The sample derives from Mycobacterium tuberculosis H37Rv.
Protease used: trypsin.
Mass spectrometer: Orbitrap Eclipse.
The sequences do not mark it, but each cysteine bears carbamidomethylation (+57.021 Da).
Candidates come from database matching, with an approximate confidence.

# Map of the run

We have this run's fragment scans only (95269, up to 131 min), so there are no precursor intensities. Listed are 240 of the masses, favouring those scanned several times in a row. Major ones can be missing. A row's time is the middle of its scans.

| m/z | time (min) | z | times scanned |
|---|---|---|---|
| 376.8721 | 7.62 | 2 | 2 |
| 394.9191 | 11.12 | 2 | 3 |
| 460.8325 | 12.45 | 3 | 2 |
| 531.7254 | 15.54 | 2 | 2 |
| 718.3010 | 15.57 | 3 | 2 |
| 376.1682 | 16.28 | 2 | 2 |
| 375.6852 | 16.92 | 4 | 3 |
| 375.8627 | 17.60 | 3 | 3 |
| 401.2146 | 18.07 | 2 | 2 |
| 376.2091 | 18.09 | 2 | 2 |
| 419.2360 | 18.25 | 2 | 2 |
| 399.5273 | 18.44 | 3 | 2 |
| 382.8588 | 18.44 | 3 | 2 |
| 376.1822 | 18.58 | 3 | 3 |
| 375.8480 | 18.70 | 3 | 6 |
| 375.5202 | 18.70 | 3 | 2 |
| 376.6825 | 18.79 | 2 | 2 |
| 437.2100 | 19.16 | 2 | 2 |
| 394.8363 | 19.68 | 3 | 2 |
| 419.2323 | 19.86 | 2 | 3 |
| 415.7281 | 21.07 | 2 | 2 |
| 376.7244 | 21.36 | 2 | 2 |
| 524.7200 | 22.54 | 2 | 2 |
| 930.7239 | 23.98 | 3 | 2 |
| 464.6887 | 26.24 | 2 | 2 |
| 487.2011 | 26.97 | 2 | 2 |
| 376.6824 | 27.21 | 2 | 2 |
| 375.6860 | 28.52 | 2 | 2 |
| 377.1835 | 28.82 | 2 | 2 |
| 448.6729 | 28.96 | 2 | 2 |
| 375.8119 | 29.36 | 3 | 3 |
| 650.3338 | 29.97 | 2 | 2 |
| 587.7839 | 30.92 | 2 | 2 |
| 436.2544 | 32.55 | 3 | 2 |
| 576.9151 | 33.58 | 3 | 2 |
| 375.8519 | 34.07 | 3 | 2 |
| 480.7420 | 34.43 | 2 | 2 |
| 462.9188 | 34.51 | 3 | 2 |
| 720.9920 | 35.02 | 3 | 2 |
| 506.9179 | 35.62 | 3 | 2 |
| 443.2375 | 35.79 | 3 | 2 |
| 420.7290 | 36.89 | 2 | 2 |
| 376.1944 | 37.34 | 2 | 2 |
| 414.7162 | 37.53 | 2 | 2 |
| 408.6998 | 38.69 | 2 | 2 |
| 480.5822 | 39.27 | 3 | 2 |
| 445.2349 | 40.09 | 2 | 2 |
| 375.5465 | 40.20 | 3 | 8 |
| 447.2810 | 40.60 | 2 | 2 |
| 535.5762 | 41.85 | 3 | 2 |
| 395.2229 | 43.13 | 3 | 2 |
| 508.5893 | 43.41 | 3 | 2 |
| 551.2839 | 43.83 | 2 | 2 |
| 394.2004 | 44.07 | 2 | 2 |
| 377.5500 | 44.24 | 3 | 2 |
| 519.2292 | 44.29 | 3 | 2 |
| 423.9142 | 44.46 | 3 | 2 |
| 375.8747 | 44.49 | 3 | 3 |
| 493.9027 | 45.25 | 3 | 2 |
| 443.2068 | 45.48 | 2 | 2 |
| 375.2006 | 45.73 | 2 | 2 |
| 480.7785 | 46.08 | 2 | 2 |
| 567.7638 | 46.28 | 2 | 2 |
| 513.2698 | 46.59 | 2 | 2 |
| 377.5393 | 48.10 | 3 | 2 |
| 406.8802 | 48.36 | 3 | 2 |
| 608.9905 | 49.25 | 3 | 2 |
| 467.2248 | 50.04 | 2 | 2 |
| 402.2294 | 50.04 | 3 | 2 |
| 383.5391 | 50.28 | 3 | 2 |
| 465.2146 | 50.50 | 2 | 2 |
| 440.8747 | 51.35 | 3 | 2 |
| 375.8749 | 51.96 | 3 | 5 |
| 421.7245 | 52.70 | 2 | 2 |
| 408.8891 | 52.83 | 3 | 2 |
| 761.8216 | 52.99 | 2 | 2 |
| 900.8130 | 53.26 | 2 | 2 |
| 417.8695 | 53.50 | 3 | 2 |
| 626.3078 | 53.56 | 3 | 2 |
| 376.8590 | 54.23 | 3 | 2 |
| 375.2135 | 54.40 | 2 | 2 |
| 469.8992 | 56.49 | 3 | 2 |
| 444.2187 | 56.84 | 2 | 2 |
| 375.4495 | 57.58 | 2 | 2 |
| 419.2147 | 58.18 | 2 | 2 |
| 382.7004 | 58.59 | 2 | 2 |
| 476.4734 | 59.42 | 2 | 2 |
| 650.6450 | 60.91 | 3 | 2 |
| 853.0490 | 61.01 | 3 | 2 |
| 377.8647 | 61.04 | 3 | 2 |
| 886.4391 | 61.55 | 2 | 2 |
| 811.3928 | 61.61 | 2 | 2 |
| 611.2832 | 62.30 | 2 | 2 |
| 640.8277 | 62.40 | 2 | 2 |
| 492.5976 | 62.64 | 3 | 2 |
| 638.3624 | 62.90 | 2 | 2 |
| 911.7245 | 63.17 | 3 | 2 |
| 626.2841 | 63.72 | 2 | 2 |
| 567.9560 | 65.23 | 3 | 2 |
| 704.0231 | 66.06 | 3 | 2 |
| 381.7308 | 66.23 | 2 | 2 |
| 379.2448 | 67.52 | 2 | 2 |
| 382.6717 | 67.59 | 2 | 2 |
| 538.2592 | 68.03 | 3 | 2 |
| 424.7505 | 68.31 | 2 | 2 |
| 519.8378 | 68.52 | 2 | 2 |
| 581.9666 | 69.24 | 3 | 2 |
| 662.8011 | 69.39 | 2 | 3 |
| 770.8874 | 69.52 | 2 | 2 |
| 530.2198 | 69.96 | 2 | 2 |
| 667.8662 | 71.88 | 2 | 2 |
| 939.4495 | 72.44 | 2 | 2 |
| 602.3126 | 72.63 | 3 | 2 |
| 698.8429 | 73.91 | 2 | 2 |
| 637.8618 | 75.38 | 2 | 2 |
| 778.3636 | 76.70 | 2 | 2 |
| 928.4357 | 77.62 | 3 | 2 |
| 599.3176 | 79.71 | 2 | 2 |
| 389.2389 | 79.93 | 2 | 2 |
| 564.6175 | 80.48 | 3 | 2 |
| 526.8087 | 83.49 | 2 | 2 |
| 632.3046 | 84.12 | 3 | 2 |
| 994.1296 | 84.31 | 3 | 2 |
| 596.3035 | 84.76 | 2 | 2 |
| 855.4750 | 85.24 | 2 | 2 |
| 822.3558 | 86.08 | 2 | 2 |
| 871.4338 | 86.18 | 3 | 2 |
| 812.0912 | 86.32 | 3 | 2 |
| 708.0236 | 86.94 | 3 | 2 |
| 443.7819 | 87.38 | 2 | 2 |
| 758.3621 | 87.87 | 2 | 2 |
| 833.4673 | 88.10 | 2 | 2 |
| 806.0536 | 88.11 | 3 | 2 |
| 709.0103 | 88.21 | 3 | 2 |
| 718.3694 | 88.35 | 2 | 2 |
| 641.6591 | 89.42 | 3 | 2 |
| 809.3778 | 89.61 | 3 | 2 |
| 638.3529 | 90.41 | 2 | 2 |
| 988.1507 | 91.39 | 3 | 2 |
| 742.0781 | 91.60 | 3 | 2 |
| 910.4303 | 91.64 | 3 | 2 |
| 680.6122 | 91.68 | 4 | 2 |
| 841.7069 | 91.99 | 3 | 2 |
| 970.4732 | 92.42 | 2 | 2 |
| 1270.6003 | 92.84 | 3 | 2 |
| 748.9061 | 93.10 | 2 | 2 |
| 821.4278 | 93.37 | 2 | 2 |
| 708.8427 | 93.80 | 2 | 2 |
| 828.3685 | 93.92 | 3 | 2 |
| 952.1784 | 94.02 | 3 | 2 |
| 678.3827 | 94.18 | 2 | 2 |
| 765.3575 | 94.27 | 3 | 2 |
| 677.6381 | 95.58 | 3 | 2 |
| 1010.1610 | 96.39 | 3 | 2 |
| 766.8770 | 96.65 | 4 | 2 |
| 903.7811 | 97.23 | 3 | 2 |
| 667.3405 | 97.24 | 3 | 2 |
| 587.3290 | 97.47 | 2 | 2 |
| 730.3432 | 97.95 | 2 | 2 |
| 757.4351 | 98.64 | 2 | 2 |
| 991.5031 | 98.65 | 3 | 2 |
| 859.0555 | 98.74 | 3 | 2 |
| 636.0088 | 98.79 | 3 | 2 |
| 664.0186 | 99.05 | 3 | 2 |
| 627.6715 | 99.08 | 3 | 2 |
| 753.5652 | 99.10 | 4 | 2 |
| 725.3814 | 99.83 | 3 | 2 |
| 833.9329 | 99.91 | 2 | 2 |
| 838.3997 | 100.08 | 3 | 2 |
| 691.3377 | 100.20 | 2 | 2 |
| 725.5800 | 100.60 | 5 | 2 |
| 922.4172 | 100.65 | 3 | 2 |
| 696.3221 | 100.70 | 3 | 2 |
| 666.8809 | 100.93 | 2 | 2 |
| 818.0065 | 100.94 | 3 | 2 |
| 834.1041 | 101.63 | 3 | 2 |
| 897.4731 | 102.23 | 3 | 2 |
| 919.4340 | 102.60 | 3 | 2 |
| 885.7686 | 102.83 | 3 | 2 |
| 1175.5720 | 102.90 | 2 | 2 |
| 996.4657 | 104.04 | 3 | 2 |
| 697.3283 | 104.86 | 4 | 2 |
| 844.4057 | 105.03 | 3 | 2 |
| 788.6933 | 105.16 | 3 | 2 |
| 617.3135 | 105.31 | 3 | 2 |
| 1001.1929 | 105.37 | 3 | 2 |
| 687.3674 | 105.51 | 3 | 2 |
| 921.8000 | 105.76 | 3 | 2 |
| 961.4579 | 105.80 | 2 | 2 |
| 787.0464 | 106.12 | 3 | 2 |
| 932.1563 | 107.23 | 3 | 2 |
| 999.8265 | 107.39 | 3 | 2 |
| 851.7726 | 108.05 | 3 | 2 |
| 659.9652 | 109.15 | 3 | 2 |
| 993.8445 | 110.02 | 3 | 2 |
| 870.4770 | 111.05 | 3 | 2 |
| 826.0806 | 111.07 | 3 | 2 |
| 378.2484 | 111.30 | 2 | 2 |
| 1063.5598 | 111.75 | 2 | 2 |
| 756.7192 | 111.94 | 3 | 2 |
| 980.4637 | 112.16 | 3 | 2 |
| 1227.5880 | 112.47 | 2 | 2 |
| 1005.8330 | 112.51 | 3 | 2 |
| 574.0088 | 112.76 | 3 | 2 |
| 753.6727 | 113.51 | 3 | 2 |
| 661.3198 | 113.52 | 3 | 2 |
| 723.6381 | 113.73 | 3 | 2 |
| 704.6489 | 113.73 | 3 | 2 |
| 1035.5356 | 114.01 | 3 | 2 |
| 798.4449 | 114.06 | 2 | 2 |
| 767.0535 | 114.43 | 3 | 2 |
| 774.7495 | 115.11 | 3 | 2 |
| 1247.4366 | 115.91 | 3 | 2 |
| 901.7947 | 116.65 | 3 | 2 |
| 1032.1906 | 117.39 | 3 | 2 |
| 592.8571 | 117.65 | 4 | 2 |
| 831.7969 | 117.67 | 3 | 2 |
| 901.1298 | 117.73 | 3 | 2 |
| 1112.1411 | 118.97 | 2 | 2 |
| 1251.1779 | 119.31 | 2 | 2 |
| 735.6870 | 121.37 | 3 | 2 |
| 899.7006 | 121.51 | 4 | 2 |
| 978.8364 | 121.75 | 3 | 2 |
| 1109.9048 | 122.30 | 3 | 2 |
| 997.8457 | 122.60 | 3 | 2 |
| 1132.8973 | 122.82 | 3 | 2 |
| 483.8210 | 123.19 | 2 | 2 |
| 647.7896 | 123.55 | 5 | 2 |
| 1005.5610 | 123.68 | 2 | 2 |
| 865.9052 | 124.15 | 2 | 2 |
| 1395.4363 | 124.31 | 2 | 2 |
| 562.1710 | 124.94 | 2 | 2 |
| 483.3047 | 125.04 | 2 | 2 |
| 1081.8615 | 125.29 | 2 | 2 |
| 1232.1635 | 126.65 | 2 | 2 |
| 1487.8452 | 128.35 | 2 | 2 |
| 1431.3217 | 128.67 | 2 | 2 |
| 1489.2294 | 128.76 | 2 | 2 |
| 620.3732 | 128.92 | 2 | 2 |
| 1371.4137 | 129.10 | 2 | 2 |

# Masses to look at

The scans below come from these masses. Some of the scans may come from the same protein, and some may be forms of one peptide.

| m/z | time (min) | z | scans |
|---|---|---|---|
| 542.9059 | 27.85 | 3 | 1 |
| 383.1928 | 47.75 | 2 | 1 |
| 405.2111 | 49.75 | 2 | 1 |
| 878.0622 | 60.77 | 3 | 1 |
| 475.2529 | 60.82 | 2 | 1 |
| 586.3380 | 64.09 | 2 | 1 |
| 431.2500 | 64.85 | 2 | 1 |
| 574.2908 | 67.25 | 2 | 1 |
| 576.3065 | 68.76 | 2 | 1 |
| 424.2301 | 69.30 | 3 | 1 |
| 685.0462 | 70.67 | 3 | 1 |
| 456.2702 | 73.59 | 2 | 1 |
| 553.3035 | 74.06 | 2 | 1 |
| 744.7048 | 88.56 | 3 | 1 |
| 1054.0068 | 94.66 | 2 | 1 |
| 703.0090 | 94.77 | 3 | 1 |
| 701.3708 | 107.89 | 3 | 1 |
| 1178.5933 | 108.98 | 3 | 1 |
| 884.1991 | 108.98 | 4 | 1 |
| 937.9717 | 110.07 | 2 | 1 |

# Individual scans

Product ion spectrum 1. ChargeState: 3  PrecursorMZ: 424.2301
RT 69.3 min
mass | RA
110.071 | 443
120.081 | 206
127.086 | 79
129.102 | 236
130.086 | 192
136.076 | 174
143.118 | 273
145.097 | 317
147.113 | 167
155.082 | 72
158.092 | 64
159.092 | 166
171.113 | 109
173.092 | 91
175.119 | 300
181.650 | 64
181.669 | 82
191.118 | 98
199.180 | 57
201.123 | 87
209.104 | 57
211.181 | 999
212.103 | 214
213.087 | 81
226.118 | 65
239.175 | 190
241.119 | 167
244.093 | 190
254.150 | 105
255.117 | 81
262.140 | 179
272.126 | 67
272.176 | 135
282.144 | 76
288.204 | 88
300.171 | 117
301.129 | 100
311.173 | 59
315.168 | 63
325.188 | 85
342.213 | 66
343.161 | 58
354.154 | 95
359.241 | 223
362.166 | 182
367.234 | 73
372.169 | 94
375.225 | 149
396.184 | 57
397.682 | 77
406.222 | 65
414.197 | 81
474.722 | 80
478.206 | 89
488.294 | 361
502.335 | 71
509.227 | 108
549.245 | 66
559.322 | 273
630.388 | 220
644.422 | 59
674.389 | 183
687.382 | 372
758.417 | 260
Possible peptides:
  AVAGDVAGAAEALR [99%]
Protein: Probable DNA polymerase III subunit delta (holA, P71730)
Matched peaks: 687.382 (y7), 175.119 (y1), 559.322 (y5), 143.118 (a2), 758.417 (y8), 359.241 (y3), 244.093 (int(AGD)), 171.113 (b2), 288.204 (y2), 414.197 (b5), 272.126 (int(GDV)), 342.213 (y3-NH3), 158.092 (y1-NH3), 343.161 (int(VAGD)), 396.184 (b5-H2O)

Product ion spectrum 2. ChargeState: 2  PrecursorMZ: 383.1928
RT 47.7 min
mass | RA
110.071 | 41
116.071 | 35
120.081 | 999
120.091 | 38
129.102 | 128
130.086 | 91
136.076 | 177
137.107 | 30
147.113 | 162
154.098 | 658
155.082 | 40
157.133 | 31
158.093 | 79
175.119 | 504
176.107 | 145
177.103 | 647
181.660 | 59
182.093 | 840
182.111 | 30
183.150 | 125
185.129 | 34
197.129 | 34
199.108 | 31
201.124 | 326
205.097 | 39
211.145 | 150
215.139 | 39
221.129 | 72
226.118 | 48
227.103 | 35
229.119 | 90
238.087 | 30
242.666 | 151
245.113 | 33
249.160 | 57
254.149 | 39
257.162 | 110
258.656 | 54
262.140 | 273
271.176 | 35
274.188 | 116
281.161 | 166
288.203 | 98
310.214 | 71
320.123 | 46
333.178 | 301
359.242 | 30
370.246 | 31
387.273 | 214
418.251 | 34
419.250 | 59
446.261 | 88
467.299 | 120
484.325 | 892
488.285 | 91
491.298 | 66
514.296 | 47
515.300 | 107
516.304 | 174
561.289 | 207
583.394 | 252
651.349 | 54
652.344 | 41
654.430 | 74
Possible peptides:
  GFDIADK [99%]
Protein: Probable DNA polymerase III subunit delta (holA, P71730)
Matched peaks: 120.081 (Imm-F), 177.103 (a2), 333.178 (y3), 262.140 (y2), 561.289 (y5), 147.113 (y1), 129.102 (y1-H2O), 130.086 (y1-NH3), 446.261 (y4), 320.123 (b3), 205.097 (b2), 245.113 (y2-NH3)

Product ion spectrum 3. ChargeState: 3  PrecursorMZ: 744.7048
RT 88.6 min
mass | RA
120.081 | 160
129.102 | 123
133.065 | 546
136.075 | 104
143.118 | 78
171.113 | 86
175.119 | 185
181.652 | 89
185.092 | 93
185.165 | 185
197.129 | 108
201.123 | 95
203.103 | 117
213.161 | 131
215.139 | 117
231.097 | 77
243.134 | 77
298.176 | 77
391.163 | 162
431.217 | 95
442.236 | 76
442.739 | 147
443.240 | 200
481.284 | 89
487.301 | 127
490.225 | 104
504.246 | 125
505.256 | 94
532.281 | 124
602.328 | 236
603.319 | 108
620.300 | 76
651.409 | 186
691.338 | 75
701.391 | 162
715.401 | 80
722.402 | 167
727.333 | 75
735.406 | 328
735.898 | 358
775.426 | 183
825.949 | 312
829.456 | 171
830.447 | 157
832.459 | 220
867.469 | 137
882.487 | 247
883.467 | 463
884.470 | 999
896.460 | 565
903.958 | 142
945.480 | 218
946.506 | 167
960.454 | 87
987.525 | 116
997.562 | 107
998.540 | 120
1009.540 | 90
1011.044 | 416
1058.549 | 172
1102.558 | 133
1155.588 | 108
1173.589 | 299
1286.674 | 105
Possible peptides:
  ELASACSQLVADTGGAVDAAAVR [90%]
Protein: Probable DNA polymerase III subunit delta (holA, P71730)
Matched peaks: 1173.589 (y13), 602.328 (y6), 175.119 (y1), 829.456 (y9), 701.391 (y7), 1102.558 (y12), 487.301 (y5), 215.139 (a2), 987.525 (y11), 1155.588 (y13-H2O), 960.454 (b9), 243.134 (b2)

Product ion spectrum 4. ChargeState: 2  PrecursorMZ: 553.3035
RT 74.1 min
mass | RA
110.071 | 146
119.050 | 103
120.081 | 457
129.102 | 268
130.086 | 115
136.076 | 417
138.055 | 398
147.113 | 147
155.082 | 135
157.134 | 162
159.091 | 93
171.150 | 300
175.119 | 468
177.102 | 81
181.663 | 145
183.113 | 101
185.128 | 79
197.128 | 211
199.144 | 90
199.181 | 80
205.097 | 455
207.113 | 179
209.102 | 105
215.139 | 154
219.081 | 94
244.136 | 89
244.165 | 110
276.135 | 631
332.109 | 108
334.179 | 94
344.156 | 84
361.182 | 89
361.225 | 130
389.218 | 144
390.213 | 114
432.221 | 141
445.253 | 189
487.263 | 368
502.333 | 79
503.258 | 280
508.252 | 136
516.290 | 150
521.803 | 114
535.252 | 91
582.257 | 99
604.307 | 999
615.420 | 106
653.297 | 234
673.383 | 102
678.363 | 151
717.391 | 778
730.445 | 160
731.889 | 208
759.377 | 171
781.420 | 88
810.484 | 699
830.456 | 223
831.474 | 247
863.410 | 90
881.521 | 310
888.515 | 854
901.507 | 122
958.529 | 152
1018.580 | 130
Possible peptides:
  FGALLTAAADR [99%]
Protein: Carboxylic ester hydrolase (lipT, O53488)
Matched peaks: 604.307 (y6), 717.391 (y7), 276.135 (b3), 175.119 (y1), 120.081 (Imm-F), 205.097 (b2), 503.258 (y5), 958.529 (y10), 389.218 (b4), 432.221 (y4), 361.225 (a4), 901.507 (y9), 361.182 (y3), 344.156 (y3-NH3), 177.102 (a2)

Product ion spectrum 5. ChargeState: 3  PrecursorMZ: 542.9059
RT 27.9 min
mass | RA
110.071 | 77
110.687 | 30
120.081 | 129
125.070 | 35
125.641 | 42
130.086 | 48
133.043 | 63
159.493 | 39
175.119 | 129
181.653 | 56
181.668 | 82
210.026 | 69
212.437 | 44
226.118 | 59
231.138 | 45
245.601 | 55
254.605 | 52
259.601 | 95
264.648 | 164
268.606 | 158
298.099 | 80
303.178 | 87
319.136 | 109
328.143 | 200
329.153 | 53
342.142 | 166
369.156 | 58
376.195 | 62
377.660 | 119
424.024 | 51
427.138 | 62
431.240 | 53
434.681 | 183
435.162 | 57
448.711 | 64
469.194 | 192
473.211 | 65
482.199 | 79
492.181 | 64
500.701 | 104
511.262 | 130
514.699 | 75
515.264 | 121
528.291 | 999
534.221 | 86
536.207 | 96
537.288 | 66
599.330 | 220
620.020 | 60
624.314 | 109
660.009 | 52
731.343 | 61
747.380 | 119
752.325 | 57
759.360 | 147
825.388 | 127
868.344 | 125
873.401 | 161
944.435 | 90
Possible peptides:
  HCHTFANCAPQQR [99%]
Protein: Carboxylic ester hydrolase (lipT, O53488)
Matched peaks: 528.291 (y4), 599.330 (y5), 434.681 (b7^2+), 342.142 (b5^2+), 264.648 (y4^2+), 873.401 (y7), 268.606 (b4^2+), 759.360 (y6), 511.262 (y4-NH3), 175.119 (y1), 120.081 (Imm-F), 868.344 (b7), 377.660 (b6^2+), 536.207 (b4), 259.601 (b4-H2O^2+), 944.435 (y8), 303.178 (y2), 298.099 (b2), 110.071 (Imm-H), 514.699 (b8^2+), 133.043 (Imm-C(cam)), 226.118 (int(PQ)), 435.162 (b3), 431.240 (y3)

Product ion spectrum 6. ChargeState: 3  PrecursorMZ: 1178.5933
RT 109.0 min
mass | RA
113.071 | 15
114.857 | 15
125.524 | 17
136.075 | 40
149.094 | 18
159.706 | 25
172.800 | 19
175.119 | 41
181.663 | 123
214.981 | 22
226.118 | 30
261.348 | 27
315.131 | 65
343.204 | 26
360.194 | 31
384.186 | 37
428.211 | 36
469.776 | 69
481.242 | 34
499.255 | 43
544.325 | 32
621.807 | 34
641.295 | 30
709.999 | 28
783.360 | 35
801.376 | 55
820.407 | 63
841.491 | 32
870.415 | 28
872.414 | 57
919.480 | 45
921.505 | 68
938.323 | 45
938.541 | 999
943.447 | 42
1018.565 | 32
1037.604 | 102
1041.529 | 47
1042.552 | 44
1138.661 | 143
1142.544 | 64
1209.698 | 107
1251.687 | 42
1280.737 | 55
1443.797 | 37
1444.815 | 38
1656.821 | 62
Possible peptides:
  ATAASAEQAAAQAVAAANAYESAYAATVPPTVIAANR picked at isotope +1 [90%]
Protein: PPE family protein (PPE9, A0A0E8U682)
Matched peaks: 938.541 (y9), 1138.661 (y11), 1209.698 (y12), 1037.604 (y10), 469.776 (y9^2+), 1142.544 (b13), 872.414 (b10), 801.376 (b9), 1280.737 (y13), 943.447 (b11), 175.119 (y1), 136.075 (Imm-Y), 1443.797 (y14), 384.186 (b5-H2O), 783.360 (b9-H2O), 841.491 (y8), 544.325 (y5), 226.118 (b3-H2O)

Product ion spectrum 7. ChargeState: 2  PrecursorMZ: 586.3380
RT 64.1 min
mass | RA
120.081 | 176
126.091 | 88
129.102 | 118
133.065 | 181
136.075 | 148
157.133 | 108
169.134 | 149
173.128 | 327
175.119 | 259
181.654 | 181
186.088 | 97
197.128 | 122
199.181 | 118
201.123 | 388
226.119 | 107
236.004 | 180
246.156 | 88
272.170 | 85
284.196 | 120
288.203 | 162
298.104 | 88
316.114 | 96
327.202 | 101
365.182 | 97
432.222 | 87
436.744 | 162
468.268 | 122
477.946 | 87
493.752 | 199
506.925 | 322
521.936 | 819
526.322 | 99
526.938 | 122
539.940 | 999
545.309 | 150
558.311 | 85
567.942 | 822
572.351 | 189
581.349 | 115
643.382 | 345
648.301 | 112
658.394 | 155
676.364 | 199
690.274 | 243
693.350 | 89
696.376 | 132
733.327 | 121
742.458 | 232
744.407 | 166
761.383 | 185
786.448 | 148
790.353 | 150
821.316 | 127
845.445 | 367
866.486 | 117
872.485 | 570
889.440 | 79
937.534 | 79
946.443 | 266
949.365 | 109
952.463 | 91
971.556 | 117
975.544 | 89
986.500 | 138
Possible peptides:
  TVVPVTATDIR [99%]
Protein: Possible transcriptional regulatory protein NadR (Probably AsnC-family) (nadR, P96394)
Matched peaks: 872.485 (y8), 201.123 (b2), 173.128 (a2), 175.119 (y1), 676.364 (y6), 436.744 (y8^2+), 288.203 (y2), 971.556 (y9)

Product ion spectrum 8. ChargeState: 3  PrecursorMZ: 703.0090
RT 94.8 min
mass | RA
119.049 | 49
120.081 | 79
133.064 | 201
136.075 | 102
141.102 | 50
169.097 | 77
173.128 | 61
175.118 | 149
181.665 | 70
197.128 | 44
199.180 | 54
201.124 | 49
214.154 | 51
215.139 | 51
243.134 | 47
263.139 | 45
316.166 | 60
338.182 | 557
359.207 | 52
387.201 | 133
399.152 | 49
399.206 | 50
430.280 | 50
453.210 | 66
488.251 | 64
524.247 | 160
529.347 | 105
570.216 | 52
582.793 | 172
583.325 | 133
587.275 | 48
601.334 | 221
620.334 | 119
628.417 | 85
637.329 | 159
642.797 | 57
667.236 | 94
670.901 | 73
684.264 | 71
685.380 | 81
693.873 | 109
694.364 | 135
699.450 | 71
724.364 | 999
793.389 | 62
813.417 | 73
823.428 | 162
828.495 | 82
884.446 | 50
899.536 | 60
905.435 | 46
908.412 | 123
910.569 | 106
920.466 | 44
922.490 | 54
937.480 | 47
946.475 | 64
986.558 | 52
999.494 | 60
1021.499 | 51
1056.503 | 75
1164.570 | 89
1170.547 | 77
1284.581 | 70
Possible peptides:
  APAFTLPDADGNNVSLADYR [99%]
Protein: Putative peroxiredoxin Rv2521 (bcp, P9WIE1)
Matched peaks: 724.364 (y6), 338.182 (y2), 601.334 (b6), 823.428 (y7), 524.247 (y4), 637.329 (y5), 175.118 (y1), 583.325 (b6-H2O), 387.201 (b4), 136.075 (Imm-Y), 120.081 (Imm-F), 169.097 (b2), 1170.547 (b12), 1056.503 (b11), 813.417 (b8), 1284.581 (b13), 453.210 (y3), 488.251 (b5), 173.128 (int(SL-CO)), 316.166 (int(PAF)), 999.494 (b10), 359.207 (a4), 570.216 (int(PDADGN)), 215.139 (int(TL)), 141.102 (a2), 884.446 (b9), 201.124 (int(SL)), 399.152 (int(PDAD)), 937.480 (y8), 197.128 (int(TL-H2O))

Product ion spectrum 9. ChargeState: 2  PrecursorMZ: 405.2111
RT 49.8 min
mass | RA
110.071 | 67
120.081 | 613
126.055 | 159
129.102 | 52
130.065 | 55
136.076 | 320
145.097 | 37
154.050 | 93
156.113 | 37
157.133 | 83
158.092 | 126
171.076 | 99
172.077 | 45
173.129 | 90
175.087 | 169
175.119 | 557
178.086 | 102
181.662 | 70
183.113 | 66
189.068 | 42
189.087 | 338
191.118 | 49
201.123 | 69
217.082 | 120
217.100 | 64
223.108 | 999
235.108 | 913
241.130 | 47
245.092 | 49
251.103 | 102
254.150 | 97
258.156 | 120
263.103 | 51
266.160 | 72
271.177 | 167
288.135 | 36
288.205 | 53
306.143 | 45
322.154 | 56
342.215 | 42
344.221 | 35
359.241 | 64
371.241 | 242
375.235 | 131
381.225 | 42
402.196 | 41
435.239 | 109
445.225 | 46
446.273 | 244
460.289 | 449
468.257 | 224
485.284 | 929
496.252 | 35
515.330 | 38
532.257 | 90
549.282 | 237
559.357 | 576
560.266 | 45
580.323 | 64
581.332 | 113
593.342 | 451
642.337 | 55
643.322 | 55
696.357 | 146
Possible peptides:
  SEFASLR [99%]
Protein: Probable DNA polymerase III subunit delta (holA, P71730)
Matched peaks: 120.081 (Imm-F), 175.119 (y1), 593.342 (y5), 189.087 (a2), 446.273 (y4), 271.177 (y2-NH3), 375.235 (y3), 158.092 (y1-NH3), 217.082 (b2), 288.205 (y2), 306.143 (int(FAS)), 288.135 (int(FAS-H2O))

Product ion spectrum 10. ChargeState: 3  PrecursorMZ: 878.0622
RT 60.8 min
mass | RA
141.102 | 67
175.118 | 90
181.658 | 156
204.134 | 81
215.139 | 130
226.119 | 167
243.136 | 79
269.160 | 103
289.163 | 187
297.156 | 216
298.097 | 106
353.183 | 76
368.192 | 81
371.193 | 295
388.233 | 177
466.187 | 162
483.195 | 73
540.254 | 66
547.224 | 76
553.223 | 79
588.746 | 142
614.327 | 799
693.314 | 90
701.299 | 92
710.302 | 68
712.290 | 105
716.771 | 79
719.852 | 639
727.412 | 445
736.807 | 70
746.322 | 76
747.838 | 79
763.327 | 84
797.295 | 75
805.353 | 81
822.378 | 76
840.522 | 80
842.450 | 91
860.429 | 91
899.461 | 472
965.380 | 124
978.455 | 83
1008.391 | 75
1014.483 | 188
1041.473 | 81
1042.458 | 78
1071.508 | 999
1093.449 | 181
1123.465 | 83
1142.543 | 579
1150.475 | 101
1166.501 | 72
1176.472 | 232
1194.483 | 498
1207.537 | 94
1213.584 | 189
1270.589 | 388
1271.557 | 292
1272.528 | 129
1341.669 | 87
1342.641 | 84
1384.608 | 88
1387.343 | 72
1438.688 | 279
Possible peptides:
  APHCPAESDQTPAGAAGDGDLPEVGGR [99%]
Protein: PPE family protein (PPE9, A0A0E8U682)
Matched peaks: 1071.508 (y11), 614.327 (y6), 719.852 (y16^2+), 1142.543 (y12), 1194.483 (b11), 899.461 (y9), 727.412 (y7), 1270.589 (y14), 1438.688 (y16), 1176.472 (b11-H2O), 297.156 (int(PAGA)), 1213.584 (y13), 1014.483 (y10), 289.163 (y3), 1093.449 (b10), 388.233 (y4), 226.119 (int(PAG)), 466.187 (b4), 588.746 (b11-H2O^2+), 965.380 (b9), 298.097 (int(HC)), 701.299 (b14-H2O^2+), 842.450 (y8), 175.118 (y1), 763.327 (b7), 368.192 (int(PAGAA)), 547.224 (b10^2+), 483.195 (b9^2+), 736.807 (b15-H2O^2+), 710.302 (b14^2+), 141.102 (a2)

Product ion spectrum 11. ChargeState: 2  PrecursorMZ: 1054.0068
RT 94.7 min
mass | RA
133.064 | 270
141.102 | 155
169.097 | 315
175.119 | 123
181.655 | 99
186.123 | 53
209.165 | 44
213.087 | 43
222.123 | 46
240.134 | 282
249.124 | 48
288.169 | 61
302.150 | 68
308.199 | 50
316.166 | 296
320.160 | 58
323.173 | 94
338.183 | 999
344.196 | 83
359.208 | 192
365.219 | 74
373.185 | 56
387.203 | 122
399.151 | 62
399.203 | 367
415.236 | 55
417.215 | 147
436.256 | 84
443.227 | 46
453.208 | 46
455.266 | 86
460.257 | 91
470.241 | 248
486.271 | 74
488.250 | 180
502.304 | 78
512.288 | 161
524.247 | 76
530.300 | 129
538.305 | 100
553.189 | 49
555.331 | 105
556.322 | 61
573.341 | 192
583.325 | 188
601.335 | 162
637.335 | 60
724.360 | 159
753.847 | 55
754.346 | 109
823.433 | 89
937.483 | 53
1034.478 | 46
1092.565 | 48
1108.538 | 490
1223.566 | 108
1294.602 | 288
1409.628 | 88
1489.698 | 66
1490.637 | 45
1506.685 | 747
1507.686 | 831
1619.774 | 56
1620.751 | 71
The same neutral mass as scan 8, in a different charge state and at about the same time. The peaks in common include that scan's y1, y2, y3, y4, y5, y6, y7 and y8.
Possible peptides:
  APAFTLPDADGNNVSLADYR [99%]
Protein: Putative peroxiredoxin Rv2521 (bcp, P9WIE1)
Matched peaks: 338.183 (y2), 1507.686 (y14 isotope), 1506.685 (y14), 1108.538 (y10), 169.097 (b2), 316.166 (int(PAF)), 1294.602 (y12), 240.134 (b3), 470.241 (b5-H2O), 573.341 (a6), 359.208 (a4), 583.325 (b6-H2O), 488.250 (b5), 601.335 (b6), 724.360 (y6), 141.102 (a2), 417.215 (int(PAFT)), 530.300 (int(PAFTL)), 175.119 (y1), 387.203 (b4), 1223.566 (y11), 460.257 (a5), 823.433 (y7), 1409.628 (y13), 524.247 (y4), 302.150 (int(AFT-H2O)), 399.151 (int(PDAD)), 637.335 (y5), 320.160 (int(AFT)), 1619.774 (y15), 753.847 (y14^2+), 937.483 (y8), 249.124 (int(FT)), 453.208 (y3), 222.123 (b3-H2O), 213.087 (int(PD))

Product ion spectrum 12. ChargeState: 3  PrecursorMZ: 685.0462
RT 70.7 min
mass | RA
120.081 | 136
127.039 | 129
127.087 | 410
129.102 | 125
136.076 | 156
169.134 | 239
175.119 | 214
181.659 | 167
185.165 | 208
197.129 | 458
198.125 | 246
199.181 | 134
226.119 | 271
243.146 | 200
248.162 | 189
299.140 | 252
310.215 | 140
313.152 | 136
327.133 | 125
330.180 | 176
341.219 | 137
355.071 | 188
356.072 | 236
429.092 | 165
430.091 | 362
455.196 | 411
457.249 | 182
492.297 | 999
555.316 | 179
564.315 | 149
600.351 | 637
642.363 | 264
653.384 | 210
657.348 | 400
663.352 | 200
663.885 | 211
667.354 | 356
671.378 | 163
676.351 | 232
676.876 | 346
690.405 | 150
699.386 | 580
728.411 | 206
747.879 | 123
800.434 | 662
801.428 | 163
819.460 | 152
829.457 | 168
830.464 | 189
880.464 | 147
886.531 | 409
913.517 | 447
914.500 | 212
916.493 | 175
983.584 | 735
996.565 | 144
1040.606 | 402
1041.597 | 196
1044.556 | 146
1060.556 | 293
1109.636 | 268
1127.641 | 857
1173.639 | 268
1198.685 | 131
Possible peptides: none found

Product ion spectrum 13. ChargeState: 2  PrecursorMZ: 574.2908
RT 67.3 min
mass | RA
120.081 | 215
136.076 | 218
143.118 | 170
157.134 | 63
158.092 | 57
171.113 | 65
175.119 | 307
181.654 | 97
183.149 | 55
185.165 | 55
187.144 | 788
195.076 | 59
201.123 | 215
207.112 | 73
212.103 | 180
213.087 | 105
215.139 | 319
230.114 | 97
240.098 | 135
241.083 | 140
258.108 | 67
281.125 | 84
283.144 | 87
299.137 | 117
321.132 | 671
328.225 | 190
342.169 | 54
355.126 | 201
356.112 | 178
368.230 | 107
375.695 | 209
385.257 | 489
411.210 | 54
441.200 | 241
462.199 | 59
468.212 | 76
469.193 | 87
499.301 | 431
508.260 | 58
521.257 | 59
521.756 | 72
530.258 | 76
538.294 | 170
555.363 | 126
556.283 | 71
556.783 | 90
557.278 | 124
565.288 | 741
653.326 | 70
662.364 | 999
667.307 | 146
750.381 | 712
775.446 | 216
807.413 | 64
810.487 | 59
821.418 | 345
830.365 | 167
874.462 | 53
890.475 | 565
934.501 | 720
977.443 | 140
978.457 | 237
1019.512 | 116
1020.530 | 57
Possible peptides:
  QEDIYNPLR [99%]
Protein: SnoaL-like domain-containing protein (Rv0138, P96815)
Matched peaks: 662.364 (y5), 565.288 (parent-H2O^2+), 890.475 (y7), 385.257 (y3), 499.301 (y4), 175.119 (y1), 136.076 (Imm-Y), 775.446 (y6), 355.126 (b3-H2O), 356.112 (b3-NH3), 241.083 (b2-NH3), 240.098 (b2-H2O), 1019.512 (y8), 368.230 (y3-NH3), 230.114 (a2), 469.193 (b4-NH3), 468.212 (b4-H2O), 258.108 (b2), 158.092 (y1-NH3)
Looks chimeric with: TILAPDYVTR/2 at m/z 574.82, with 215.139 (b2), 328.225 (b3), 653.326 (y5), 750.381 (y6), 821.418 (y7), 934.501 (y8)

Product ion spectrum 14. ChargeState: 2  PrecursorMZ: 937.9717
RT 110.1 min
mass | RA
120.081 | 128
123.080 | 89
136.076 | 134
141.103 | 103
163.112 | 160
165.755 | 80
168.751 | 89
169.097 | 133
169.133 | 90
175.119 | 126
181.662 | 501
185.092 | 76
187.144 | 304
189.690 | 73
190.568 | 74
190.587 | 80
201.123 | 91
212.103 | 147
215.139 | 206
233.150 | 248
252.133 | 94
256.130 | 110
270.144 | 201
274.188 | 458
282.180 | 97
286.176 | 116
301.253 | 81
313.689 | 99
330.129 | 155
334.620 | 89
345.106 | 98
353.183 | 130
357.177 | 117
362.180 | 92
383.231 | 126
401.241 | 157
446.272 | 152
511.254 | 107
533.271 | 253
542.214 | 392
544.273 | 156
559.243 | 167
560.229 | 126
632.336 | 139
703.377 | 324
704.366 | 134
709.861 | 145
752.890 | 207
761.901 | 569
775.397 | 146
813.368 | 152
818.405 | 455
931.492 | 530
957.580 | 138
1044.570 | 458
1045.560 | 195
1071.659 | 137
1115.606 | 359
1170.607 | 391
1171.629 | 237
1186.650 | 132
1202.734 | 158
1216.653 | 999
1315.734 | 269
Possible peptides:
  VDDETVTALLDAVGSDVR [99%]
Protein: Probable DNA polymerase III subunit delta (holA, P71730)
Matched peaks: 1216.653 (y12), 931.492 (y9), 274.188 (y2), 1044.570 (y10), 818.405 (y8), 542.214 (b5-H2O), 1115.606 (y11), 703.377 (y7), 1315.734 (y13), 533.271 (y5), 330.129 (b3), 813.368 (b8-H2O), 632.336 (y6), 175.119 (y1), 560.229 (b5), 286.176 (int(TAL)), 201.123 (int(TV))

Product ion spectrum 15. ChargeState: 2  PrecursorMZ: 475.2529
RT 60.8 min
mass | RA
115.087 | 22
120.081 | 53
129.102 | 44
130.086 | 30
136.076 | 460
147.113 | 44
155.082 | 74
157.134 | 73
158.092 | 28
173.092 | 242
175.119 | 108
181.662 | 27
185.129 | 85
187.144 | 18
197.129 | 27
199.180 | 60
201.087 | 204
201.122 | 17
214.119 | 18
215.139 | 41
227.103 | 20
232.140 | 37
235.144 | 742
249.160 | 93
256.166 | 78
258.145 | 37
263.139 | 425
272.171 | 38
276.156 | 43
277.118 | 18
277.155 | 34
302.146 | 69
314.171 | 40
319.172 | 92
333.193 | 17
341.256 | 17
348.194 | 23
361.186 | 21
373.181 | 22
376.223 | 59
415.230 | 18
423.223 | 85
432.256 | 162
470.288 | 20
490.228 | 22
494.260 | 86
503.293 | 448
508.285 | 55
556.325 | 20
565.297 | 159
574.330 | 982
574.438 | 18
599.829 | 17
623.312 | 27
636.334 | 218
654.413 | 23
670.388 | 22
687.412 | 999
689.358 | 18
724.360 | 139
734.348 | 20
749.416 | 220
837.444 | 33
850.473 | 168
Possible peptides:
  AELAAAFEK [99%]
Protein: SnoaL-like domain-containing protein (Rv0138, P96815)
Matched peaks: 173.092 (a2), 749.416 (y7), 636.334 (y6), 201.087 (b2), 565.297 (y5), 494.260 (y4), 423.223 (y3), 120.081 (Imm-F), 147.113 (y1), 129.102 (y1-H2O), 276.156 (y2), 314.171 (b3), 258.145 (y2-H2O), 130.086 (y1-NH3)
Looks chimeric with: VYIAAISGR/2 at m/z 475.28, with 175.119 (y1), 232.140 (y2), 263.139 (b2), 319.172 (y3), 376.223 (b3), 432.256 (y4), 503.293 (y5), 574.330 (y6), 687.412 (y7), 850.473 (y8)

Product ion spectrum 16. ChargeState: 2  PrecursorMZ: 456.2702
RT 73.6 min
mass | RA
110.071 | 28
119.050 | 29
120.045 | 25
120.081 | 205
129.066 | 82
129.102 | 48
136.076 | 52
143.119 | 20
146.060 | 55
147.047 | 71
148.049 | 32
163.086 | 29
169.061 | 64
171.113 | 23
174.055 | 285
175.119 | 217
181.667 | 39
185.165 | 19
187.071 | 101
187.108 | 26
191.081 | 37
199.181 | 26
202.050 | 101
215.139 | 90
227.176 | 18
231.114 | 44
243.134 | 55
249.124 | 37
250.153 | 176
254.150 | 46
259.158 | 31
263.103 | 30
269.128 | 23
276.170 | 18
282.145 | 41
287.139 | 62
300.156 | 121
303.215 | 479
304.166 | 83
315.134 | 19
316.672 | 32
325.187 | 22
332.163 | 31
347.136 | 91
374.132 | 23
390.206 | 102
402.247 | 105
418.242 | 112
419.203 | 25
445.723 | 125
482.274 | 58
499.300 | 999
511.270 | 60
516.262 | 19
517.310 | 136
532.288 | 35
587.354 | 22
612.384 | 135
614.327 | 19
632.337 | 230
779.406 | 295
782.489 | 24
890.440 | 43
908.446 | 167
Possible peptides:
  EGLLPGGLR [99%]
Protein: Serine hydroxymethyltransferase (sdaA, A0A655HRF4)
Matched peaks: 499.300 (y5), 175.119 (y1), 250.153 (y5^2+), 612.384 (y6), 300.156 (b3), 402.247 (y4), 187.071 (b2), 169.061 (b2-H2O), 482.274 (y5-NH3), 282.145 (b3-H2O), 782.489 (y8), 325.187 (int(LPGG))

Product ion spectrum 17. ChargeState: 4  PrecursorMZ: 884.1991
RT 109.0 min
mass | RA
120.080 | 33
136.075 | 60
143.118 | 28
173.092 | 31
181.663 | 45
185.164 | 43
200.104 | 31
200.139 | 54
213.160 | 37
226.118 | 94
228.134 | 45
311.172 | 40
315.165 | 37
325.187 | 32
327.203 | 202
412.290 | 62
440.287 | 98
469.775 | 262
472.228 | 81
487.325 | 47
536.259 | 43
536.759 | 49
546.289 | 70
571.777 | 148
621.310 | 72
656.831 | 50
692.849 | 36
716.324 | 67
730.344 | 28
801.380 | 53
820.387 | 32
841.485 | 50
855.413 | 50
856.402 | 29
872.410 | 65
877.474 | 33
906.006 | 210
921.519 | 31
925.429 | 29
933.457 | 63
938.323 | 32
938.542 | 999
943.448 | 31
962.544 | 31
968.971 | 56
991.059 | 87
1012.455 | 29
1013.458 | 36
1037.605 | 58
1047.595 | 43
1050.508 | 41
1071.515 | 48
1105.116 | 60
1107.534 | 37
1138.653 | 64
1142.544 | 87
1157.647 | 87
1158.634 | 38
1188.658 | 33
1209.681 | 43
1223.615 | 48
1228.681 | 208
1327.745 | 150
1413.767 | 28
Possible peptides:
  ATAASAEQAAAQAVAAANAYESAYAATVPPTVIAANR picked at isotope +1 [90%]
Protein: PPE family protein (PPE9, A0A0E8U682)
Matched peaks: 938.542 (y9), 469.775 (y9^2+), 226.118 (b3-H2O), 1142.544 (b13), 872.410 (b10), 1138.653 (y11), 136.075 (Imm-Y), 1037.605 (y10), 801.380 (b9), 841.485 (y8), 1071.515 (b12), 1223.615 (b14-H2O), 1209.681 (y12), 185.164 (int(VI-CO)), 213.160 (int(VI)), 315.165 (b4), 921.519 (y9-NH3), 173.092 (b2), 943.448 (b11), 200.104 (int(QA)), 925.429 (b11-H2O), 730.344 (b8)

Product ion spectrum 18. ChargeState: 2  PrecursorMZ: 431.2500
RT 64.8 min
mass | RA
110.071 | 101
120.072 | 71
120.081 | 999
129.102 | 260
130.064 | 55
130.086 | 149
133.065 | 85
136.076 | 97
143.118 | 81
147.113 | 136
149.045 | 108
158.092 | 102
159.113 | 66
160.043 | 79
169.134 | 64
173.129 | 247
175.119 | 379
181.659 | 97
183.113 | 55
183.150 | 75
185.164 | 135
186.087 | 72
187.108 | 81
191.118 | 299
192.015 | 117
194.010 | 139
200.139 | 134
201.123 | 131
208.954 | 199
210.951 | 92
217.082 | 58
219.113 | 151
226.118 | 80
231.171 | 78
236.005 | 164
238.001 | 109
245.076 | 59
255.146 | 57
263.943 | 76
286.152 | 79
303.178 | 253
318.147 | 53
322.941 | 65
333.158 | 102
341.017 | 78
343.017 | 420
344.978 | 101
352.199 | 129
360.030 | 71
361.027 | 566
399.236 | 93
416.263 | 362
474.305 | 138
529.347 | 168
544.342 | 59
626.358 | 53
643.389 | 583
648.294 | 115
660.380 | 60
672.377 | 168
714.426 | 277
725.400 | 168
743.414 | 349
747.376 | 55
Possible peptides:
  FANLIGAR [99%]
Protein: Carboxylic ester hydrolase (lipT, O53488)
Matched peaks: 120.081 (Imm-F), 643.389 (y6), 175.119 (y1), 416.263 (y4), 191.118 (a2), 714.426 (y7), 303.178 (y3), 529.347 (y5), 219.113 (b2), 158.092 (y1-NH3), 333.158 (b3), 399.236 (y4-NH3), 286.152 (y3-NH3), 626.358 (y6-NH3)

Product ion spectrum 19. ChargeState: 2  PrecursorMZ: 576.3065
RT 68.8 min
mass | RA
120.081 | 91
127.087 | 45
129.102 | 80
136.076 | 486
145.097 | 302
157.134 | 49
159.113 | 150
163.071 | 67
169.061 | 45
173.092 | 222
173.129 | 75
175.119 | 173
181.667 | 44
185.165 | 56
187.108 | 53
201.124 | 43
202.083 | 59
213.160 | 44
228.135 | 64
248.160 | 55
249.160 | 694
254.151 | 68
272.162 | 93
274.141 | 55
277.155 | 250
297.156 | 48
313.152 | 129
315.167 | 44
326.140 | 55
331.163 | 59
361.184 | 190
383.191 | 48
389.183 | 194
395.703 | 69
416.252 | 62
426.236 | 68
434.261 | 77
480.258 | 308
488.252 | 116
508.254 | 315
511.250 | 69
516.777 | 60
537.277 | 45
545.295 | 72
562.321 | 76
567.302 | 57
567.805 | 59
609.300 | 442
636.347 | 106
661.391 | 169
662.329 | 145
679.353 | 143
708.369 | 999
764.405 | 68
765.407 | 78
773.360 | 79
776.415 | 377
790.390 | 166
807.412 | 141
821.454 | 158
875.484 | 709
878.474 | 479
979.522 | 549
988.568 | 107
Possible peptides:
  TATGIVEGFTR [99%]
Protein: Carboxylic ester hydrolase (lipT, O53488)
Matched peaks: 708.369 (y6), 979.522 (y9), 878.474 (y8), 609.300 (y5), 480.258 (y4), 145.097 (a2), 173.092 (b2), 175.119 (y1), 821.454 (y7), 313.152 (b4-H2O), 272.162 (int(TGI)), 120.081 (Imm-F), 254.151 (int(TGI-H2O)), 426.236 (b5-H2O), 516.777 (y10-H2O^2+), 331.163 (b4), 567.805 (parent-H2O^2+ isotope), 567.302 (parent-H2O^2+), 274.141 (b3)
Looks chimeric with: YLVDVQSVTK/2 at m/z 576.32, with 248.160 (y2), 277.155 (b2), 434.261 (y4), 562.321 (y5), 661.391 (y6), 776.415 (y7), 875.484 (y8), 988.568 (y9)

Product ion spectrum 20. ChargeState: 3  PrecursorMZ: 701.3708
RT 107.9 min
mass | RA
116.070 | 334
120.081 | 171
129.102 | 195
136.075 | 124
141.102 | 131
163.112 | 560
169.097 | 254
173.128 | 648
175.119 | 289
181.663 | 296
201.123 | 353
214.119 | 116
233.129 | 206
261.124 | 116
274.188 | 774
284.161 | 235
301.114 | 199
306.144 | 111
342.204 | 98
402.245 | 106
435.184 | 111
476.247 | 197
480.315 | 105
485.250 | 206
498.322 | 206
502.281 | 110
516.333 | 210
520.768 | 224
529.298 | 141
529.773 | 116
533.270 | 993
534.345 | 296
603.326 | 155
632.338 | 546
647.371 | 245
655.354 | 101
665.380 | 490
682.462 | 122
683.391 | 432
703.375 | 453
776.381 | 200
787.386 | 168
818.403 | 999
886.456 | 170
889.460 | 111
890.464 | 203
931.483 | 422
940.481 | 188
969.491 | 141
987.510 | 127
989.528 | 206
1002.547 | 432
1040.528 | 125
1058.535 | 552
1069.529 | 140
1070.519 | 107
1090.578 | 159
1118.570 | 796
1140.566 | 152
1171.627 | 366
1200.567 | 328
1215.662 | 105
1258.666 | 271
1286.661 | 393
Relative to scan 14, the neutral mass is about 227.16 Da heavier. The peaks in common include scan 14's y1, y2, y5, y6, y7, y8 and y9. Moved by the same mass: that scan's b5 to 787.386 (b7 here).
Possible peptides:
  VKVDDETVTALLDAVGSDVR [99%]
Protein: Probable DNA polymerase III subunit delta (holA, P71730)
Matched peaks: 818.403 (y8), 533.270 (y5), 274.188 (y2), 1058.535 (b10), 632.338 (y6), 703.375 (y7), 931.483 (y9), 1171.627 (b11), 175.119 (y1), 520.768 (b10-H2O^2+), 485.250 (b9-H2O^2+), 476.247 (y4), 886.456 (b8), 787.386 (b7), 969.491 (b9-H2O), 987.510 (b9), 1040.528 (b10-H2O), 529.773 (b10^2+), 342.204 (int(LLD))

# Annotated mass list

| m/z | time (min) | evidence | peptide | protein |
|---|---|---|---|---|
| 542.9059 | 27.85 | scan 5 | HCHTFANCAPQQR | lipT |
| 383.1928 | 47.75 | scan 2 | GFDIADK | holA |
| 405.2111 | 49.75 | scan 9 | SEFASLR | holA |
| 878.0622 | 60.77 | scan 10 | APHCPAESDQTPAGAAGDGDLPEVGGR | PPE9 |
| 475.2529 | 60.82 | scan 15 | AELAAAFEK | SnoaL-like domain-containing protein (P96815) |
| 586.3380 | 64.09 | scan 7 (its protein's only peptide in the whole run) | TVVPVTATDIR | nadR (rests on one peptide) |
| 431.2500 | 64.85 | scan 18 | FANLIGAR | lipT |
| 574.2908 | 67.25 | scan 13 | QEDIYNPLR | SnoaL-like domain-containing protein (P96815) |
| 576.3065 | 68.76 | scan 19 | TATGIVEGFTR | lipT |
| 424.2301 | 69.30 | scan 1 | AVAGDVAGAAEALR | holA |
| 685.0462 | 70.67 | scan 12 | unknown | - |
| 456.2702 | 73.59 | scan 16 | EGLLPGGLR | sdaA |
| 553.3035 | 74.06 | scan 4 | FGALLTAAADR | lipT |
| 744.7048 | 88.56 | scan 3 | ELASACSQLVADTGGAVDAAAVR | holA |
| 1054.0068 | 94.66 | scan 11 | APAFTLPDADGNNVSLADYR | bcp |
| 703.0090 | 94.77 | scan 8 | APAFTLPDADGNNVSLADYR | bcp |
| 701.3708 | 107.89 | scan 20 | VKVDDETVTALLDAVGSDVR | holA |
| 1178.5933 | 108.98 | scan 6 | ATAASAEQAAAQAVAAANAYESAYAATVPPTVIAANR picked at isotope +1 | PPE9 |
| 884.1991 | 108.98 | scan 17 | ATAASAEQAAAQAVAAANAYESAYAATVPPTVIAANR picked at isotope +1 | PPE9 |
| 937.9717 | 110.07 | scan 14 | VDDETVTALLDAVGSDVR | holA |

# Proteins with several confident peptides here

- Scans 1, 2, 3, 9, 14 and 20: 6 peptides of Probable DNA polymerase III subunit delta (holA, P71730). These scans cover residues 139-188 and 199-219 of its 322 residues.
- Scans 4, 5, 18 and 19: 4 peptides of Carboxylic ester hydrolase (lipT, O53488). These scans cover residues 20-30, 65-77, 249-256 and 436-446 of its 511 residues.
- Scans 6, 10 and 17: 2 peptides of PPE family protein (PPE9, A0A0E8U682). These scans cover residues 78-114 and 261-287 of its 443 residues.
- Scans 13 and 15: 2 peptides of SnoaL-like domain-containing protein (Rv0138, P96815). These scans cover residues 9-17 and 127-135 of its 167 residues.